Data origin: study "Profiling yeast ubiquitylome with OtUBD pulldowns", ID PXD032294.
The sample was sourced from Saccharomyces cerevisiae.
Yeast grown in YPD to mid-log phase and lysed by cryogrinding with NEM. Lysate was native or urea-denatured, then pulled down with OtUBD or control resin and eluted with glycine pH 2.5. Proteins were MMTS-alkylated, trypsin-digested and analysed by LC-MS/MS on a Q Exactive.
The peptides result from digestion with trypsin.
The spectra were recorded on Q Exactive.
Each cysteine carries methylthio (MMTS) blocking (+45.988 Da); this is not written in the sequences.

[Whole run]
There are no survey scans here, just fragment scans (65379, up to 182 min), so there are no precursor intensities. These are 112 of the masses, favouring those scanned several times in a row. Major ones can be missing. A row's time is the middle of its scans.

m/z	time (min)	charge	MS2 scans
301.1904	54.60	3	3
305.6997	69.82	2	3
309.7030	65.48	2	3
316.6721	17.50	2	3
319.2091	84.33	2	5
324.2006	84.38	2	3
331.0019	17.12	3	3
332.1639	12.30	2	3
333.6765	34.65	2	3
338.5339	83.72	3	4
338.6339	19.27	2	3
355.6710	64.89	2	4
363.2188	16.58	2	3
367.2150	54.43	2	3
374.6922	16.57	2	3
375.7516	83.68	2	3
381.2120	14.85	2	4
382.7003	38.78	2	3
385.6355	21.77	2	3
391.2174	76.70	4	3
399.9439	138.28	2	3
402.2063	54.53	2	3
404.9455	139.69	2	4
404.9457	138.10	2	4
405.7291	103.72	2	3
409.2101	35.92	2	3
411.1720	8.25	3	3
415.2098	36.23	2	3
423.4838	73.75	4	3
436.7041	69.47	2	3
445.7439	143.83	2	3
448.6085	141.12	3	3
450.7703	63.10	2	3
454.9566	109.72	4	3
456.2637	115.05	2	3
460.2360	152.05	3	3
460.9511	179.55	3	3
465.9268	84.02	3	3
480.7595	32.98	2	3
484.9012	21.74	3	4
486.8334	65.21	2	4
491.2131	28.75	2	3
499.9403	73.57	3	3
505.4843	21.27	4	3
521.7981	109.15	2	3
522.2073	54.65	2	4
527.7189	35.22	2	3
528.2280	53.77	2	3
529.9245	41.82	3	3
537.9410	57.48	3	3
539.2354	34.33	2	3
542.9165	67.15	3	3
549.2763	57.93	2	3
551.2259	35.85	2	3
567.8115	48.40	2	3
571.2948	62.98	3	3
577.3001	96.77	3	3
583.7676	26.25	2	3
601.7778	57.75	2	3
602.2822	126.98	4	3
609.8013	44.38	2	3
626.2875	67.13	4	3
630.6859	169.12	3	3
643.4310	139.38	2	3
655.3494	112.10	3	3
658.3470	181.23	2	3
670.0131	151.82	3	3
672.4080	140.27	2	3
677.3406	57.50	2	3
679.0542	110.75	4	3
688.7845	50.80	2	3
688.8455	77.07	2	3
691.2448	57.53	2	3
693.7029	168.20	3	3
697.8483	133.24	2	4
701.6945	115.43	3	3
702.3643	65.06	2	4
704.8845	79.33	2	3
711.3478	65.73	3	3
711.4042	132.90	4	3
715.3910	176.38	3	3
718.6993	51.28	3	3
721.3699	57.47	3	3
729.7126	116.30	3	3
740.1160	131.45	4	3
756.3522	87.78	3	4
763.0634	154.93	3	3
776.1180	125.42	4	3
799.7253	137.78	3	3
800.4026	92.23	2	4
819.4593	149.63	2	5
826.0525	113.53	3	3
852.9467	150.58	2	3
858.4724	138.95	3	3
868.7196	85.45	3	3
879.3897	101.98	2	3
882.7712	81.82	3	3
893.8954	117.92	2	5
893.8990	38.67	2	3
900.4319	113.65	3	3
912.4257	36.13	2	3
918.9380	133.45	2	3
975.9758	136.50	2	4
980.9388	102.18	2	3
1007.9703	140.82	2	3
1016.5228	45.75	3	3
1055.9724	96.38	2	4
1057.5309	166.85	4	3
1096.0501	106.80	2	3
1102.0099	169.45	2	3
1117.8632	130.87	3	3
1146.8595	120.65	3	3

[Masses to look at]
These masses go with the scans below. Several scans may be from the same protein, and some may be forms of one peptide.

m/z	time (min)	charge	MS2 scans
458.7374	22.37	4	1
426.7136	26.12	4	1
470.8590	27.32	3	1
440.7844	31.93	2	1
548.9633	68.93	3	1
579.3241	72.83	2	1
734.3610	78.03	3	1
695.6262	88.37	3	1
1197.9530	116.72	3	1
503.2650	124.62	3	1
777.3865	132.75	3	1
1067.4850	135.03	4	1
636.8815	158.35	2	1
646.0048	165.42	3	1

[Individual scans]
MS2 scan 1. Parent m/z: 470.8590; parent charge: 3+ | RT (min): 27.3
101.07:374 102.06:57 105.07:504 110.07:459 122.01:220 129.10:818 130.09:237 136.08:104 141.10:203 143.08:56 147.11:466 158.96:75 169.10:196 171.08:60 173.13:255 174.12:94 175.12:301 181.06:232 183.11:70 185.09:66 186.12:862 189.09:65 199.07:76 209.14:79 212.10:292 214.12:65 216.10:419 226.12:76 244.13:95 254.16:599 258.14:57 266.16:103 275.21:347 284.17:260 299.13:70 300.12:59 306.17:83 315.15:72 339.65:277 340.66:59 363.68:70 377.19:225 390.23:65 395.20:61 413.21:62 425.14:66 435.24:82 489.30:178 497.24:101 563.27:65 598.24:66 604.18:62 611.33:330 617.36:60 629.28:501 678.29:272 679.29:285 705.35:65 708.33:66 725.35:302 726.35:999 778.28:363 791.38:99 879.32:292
Assignments: imm(Q) 101.07, imm(E) 102.06, imm(H) 110.07, y1-H2O 129.10, y1-NH3 130.09, y1 147.11, b2-NH3 199.07, b2 216.10, y2-H2O 266.16, y2 284.17, b3-H2O 299.13, b3-NH3 300.12, y5++ 315.15, y3-H2O 395.20, y3 413.21, y10++ 598.24, y5 629.28, y6 778.28, y7 879.32
Assignment: SQTSQTCSEEHK
Est. probability: 0.99

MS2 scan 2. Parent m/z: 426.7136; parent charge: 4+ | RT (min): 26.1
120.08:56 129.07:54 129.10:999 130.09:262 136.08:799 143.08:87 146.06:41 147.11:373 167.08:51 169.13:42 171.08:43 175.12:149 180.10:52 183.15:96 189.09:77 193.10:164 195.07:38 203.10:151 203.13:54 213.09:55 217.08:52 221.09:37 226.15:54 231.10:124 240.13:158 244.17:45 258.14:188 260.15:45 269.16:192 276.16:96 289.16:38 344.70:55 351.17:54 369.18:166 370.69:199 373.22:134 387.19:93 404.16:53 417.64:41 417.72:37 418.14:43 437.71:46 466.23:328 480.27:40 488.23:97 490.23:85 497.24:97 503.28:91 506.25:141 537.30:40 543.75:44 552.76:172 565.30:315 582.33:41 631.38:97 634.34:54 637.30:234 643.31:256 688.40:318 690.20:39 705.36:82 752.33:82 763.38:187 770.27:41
Assignments: y1-H2O 129.10, y1-NH3 130.09, y1 147.11, y3++ 203.10, a2 231.10, y2-H2O 258.14, y2 276.16, b3-H2O 369.18, b3 387.19, y7-H2O++ 437.71, b4-H2O 466.23, y4-H2O 488.23, y8++ 497.24, y4 506.25, y9-NH3++ 552.76, b5-H2O 565.30, y5 634.34, y6 763.38
Assignment: EEKPVQTEEKTEEK
Est. probability: 0.99

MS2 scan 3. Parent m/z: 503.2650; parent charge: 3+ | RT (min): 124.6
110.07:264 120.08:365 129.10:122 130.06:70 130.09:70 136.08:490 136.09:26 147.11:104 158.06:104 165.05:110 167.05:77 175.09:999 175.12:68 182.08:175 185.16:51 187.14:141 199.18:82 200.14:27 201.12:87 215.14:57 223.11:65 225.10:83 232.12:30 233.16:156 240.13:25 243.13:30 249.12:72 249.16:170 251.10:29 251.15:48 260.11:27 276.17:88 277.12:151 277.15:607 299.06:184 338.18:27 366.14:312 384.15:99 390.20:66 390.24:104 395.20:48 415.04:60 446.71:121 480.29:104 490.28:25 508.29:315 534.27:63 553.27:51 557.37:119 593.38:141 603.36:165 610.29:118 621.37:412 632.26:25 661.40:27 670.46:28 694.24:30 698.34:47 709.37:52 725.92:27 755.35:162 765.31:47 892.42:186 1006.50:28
Assignments: imm(H) 110.07, imm(F) 120.08, y1-H2O 129.10, y1-NH3 130.09, y1 147.11, a2 233.16, b3 390.20, y8++ 446.71, y6 698.34, y7 755.35, y8 892.42
Assignment: IFELIHGFTSSEK
Est. probability: 0.90

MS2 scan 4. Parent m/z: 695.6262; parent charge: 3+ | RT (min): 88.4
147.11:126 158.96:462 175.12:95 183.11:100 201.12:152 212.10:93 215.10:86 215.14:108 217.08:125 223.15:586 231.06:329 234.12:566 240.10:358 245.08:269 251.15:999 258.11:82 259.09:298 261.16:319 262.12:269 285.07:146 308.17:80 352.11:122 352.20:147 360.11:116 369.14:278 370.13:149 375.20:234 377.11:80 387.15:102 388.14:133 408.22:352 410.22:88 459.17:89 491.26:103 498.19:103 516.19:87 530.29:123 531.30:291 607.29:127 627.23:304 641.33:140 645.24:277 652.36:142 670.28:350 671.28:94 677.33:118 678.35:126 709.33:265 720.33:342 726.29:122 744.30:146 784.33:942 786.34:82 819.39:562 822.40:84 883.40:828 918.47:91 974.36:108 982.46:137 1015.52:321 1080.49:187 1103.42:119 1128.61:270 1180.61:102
Assignments: y1 147.11, b2-H2O 240.10, b2 258.11, y3 261.16, int. FGG 262.12, int. DDE 360.11, b3-H2O 369.14, b3-NH3 370.13, int. NDM(+15.99) 377.11, b3 387.15, int. EEE 388.14, y4 408.22, int. EVDD 459.17, y5-CH4SO 491.26, b4-H2O 498.19, b4 516.19, b5-H2O 627.23, b5 645.24, y6 670.28, y12++ 671.28, y7-CH4SO 720.33, b6-H2O 726.29, b6 744.30, y7 784.33, y8-CH4SO 819.39, y8 883.40, y9-CH4SO 918.47, b8 974.36, y9 982.46
Assignment: EQEEEVDDEVVNDM(+15.99)FGGK
Est. probability: 0.99

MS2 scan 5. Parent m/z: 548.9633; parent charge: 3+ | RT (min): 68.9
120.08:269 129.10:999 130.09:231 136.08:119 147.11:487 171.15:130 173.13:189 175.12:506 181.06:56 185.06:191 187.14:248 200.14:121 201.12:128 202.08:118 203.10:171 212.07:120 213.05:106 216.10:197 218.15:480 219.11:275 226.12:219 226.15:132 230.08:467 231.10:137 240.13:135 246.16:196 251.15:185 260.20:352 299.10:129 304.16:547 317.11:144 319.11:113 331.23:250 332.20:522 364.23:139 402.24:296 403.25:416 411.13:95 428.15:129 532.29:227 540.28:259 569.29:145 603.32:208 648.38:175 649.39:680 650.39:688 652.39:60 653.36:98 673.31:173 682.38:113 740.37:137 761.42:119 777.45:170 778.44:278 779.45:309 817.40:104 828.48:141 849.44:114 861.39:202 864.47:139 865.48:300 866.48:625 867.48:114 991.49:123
Assignments: y1-H2O 129.10, y1-NH3 130.09, y1 147.11, a2 203.10, b2 231.10, y2 260.20, b7 817.40, y7 828.48
Assignment: TEEKSELPKVEDLK
Est. probability: 0.50

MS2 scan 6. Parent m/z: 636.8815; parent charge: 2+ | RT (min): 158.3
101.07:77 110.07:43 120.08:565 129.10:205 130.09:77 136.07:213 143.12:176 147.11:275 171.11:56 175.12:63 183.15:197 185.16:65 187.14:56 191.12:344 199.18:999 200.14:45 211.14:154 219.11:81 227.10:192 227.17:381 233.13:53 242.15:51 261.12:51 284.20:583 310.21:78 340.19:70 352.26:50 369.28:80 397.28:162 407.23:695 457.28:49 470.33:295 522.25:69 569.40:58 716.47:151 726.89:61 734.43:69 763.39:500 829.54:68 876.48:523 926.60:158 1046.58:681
Assignments: y1-H2O 129.10, y1-NH3 130.09, imm(Y) 136.07, int. IG-CO 143.12, y1 147.11, int. IG 171.11, a2 199.18, b2 227.17, int. PY-CO 233.13, int. LGA 242.15, int. PY 261.12, b3 284.20, a4 369.28, b4 397.28, y3 407.23, y4 522.25, y7 763.39, y8 876.48, y10 1046.58
Assignment: LIGILGALDPYK
Est. probability: 0.99

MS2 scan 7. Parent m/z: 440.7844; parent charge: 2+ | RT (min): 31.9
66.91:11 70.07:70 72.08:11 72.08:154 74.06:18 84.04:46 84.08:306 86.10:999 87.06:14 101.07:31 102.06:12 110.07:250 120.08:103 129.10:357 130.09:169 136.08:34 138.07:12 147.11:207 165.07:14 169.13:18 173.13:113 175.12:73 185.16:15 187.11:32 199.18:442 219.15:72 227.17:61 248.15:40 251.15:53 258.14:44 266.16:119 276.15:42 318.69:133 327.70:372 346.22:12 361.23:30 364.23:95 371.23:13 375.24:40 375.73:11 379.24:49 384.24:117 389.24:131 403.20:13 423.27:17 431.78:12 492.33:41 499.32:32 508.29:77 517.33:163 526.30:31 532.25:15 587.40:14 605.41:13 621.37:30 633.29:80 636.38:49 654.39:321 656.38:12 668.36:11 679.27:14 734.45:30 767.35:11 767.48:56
Assignments: imm(E-H2O) 84.04, imm(K-NH3) 84.08, imm(L/I) 86.10, imm(E) 102.06, imm(H) 110.07, y1-H2O 129.10, y1-NH3 130.09, y1 147.11, a2 199.18, b2 227.17, int. LH 251.15, y2-H2O 258.14, int. HK 266.16, y2 276.15, y5-H2O++ 318.69, y5++ 327.70, b3-H2O 346.22, b3 364.23, y3-H2O 371.23, y6-H2O++ 375.24, y6-NH3++ 375.73, int. LHK 379.24, y6++ 384.24, y3 389.24, parent-H2O++ 431.78, b4 492.33, y4-H2O 499.32, int. HKLE 508.29, y4 517.33, b5-H2O 587.40, b5 605.41, y5-H2O 636.38, y5 654.39, b6 734.45, y6 767.48
Assignment: LLHKLEK
Est. probability: 0.99

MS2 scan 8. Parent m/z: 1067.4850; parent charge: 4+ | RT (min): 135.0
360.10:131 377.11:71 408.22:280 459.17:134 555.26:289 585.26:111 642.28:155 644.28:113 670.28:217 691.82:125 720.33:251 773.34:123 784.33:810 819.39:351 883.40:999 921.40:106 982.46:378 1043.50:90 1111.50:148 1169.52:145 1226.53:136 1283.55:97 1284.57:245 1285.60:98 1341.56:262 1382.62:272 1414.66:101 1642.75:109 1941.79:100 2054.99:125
Assignments: int. DDE 360.10, int. NDM(+15.99) 377.11, y4 408.22, int. EVDD 459.17, y5 555.26, b11++ 585.26, b12++ 642.28, y6 670.28, b13++ 691.82, y7-CH4SO 720.33, y7 784.33, y8-CH4SO 819.39, y8 883.40, y9 982.46, y10 1111.50, b11 1169.52, y11 1226.53, b12 1283.55, y12 1341.56, b13 1382.62, b30++ 1642.75
Assignment: ISESTHNTNNANVTSADALIKEQEEEVDDEVVNDM(+15.99)FGGK with an M+1 precursor
Est. probability: 0.80
Lower-ranked matches: ISESTHNTNNANVTSADALIKEQ(+0.98)EEEVDDEVVNDM(+15.99)FGGK, 0.10
The extra dalton could be deamidation or an isotope peak.

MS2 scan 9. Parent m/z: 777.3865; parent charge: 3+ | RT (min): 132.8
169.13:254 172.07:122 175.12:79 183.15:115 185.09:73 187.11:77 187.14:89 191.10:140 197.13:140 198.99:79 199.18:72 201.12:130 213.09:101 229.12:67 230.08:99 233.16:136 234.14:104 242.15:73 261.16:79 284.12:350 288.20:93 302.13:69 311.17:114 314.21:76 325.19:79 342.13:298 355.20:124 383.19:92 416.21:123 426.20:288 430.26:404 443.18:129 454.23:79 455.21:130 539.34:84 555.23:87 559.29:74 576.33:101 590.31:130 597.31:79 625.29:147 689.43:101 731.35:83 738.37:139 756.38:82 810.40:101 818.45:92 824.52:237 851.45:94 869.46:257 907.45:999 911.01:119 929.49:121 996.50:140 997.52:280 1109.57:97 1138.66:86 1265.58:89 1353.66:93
Assignments: y2 234.14, int. EPG 284.12, int. PVN 311.17, int. ISI 314.21, int. PED 342.13, int. PVND 426.20, b4 443.18, y8++ 454.23, int. PEDI 455.21, int. PGYLQ 559.29, y5 590.31, b6-H2O 625.29, y13++ 731.35, b7-H2O 738.37, b7 756.38, y7 810.40, b8-H2O 851.45, b8 869.46, y8 907.45, y11 1265.58
Assignment: TPEDISILPVNDEPGYLQDSK
Est. probability: 0.90

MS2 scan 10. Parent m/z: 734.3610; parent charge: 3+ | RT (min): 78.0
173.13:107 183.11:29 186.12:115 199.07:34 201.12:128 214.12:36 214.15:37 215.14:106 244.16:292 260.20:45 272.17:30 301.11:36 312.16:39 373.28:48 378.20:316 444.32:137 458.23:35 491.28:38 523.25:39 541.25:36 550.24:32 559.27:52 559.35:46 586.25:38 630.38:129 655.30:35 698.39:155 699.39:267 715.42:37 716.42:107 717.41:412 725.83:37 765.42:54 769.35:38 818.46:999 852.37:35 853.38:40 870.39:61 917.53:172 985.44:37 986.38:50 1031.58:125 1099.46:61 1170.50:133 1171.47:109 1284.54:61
Assignments: a2 173.13, b2-H2O 183.11, int. NV-CO 186.12, b2 201.12, int. NV 214.12, y2 260.20, int. N(+0.98)NA 301.11, b3-H2O 312.16, y3 373.28, y4 444.32, b10++ 550.24, y5 559.35, y6 630.38, b6 655.30, y7 717.41, b7 769.35, y8 818.46, b8-NH3 853.38, b8 870.39, y9 917.53, y10 1031.58, b10 1099.46, b11 1170.50, b12 1284.54
Assignment: ISESTHNTN(+0.98)NANVTSADALIK
Est. probability: 0.70
Lower-ranked matches: ISESTHNTNN(+0.98)ANVTSADALIK, 0.25
The fragments leave the site open.

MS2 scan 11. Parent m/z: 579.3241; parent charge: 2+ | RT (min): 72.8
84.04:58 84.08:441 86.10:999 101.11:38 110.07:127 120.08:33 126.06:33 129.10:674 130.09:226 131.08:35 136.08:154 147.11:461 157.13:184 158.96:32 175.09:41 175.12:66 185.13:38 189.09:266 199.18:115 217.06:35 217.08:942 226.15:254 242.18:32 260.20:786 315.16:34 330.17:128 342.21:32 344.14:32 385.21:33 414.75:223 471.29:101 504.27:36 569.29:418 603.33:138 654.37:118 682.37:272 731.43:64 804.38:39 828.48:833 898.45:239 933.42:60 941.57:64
Assignments: imm(E-H2O) 84.04, imm(K-NH3) 84.08, imm(L/I) 86.10, imm(K) 101.11, y1-H2O 129.10, y1-NH3 130.09, y1 147.11, a2 189.09, b2 217.08, int. PK 226.15, y2-H2O 242.18, y2 260.20, b3 330.17, int. VED 344.14, y7++ 414.75, y8++ 471.29, y4 504.27, int. PKVED 569.29, y5 603.33, int. PKVEDL 682.37, y6 731.43, y7 828.48, b8 898.45, y8 941.57
Assignment: SELPKVEDLK
Est. probability: 0.99

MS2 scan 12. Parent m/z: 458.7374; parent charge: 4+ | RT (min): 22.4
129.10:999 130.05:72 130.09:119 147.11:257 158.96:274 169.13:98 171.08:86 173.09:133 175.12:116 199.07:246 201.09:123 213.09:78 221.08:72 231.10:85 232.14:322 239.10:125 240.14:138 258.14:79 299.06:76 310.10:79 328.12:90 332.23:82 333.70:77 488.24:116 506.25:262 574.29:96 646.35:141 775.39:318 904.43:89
Assignments: y1-H2O 129.10, y1-NH3 130.09, y1 147.11, b2-H2O 240.14, b2 258.14, y4-H2O 488.24, y4 506.25
Assignment: KEEKPVQTEEKTEEK
Est. probability: 0.60

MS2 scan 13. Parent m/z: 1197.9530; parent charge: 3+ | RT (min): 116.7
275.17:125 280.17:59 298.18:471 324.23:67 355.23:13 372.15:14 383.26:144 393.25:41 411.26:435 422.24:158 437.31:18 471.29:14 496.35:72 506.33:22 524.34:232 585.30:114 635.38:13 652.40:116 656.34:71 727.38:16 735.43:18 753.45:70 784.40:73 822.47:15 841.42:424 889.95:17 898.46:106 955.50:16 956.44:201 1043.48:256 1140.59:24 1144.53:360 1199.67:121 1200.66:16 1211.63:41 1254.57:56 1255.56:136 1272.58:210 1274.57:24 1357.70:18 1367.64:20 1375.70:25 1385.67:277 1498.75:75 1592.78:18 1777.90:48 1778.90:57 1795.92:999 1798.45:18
Assignments: y20++ 1140.59, y15-NH3 1777.90, y15-NH3 M+1 1778.90
Assignment: ALLENVKQSESIIDGEALTPEDMTVNLLKHQR
Est. probability: 0.50

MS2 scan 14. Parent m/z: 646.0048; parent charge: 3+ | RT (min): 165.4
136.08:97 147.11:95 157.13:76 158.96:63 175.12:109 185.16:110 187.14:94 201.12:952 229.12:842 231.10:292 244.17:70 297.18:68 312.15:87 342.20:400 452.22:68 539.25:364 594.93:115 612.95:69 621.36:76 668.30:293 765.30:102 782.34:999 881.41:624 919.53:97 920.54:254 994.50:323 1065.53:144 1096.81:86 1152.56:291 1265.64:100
Assignments: imm(Y) 136.08, y1 175.12, a2 201.12, b2 229.12, int. TE 231.10, b3 342.20, y3 452.22, y4 539.25, y5 668.30, y6-NH3 765.30, y6 782.34, y7 881.41, y8 994.50, y9 1065.53, y10 1152.56, y11 1265.64
Assignment: DLLVTELSALVNESYNR
Est. probability: 0.99

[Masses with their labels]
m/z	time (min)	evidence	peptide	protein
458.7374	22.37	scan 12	KEEKPVQTEEKTEEK (uncertain)	SUP35, if the peptide is right
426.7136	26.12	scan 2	EEKPVQTEEKTEEK	SUP35
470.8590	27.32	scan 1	SQTSQTCSEEHK	GDA1
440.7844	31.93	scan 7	LLHKLEK	SUP35
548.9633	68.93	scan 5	TEEKSELPKVEDLK (uncertain)	SUP35, if the peptide is right
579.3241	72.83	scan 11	SELPKVEDLK	SUP35
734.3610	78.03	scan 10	ISESTHNTN(+0.98)NANVTSADALIK (site uncertain)	SUP35
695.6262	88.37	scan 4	EQEEEVDDEVVNDM(+15.99)FGGK	SUP35
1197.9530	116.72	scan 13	ALLENVKQSESIIDGEALTPEDMTVNLLKHQR (uncertain)	-
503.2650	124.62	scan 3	IFELIHGFTSSEK	TOR2
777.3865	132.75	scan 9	TPEDISILPVNDEPGYLQDSK	GDA1
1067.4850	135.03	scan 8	ISESTHNTNNANVTSADALIKEQEEEVDDEVVNDM(+15.99)FGGK with an M+1 precursor (uncertain)	SUP35
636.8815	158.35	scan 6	LIGILGALDPYK	TOR2
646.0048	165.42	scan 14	DLLVTELSALVNESYNR	TOR2

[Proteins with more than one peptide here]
- Scans 1 and 9: 2 peptides of Guanosine-diphosphatase (GDA1, P32621). These scans cover residues 47-67 and 81-92 of its 518 residues.
- Scans 2, 4, 7, 8, 10 and 11: 6 peptides of Eukaryotic peptide chain release factor GTP-binding subunit (SUP35, P05453). These scans cover residues 196-258 and 617-623 of its 685 residues. Scans 5 and 12 may belong here too.
- Scans 3, 6 and 14: 3 peptides of Serine/threonine-protein kinase TOR2 (TOR2, P32600). These scans cover residues 135-147, 869-880 and 1524-1540 of its 2474 residues.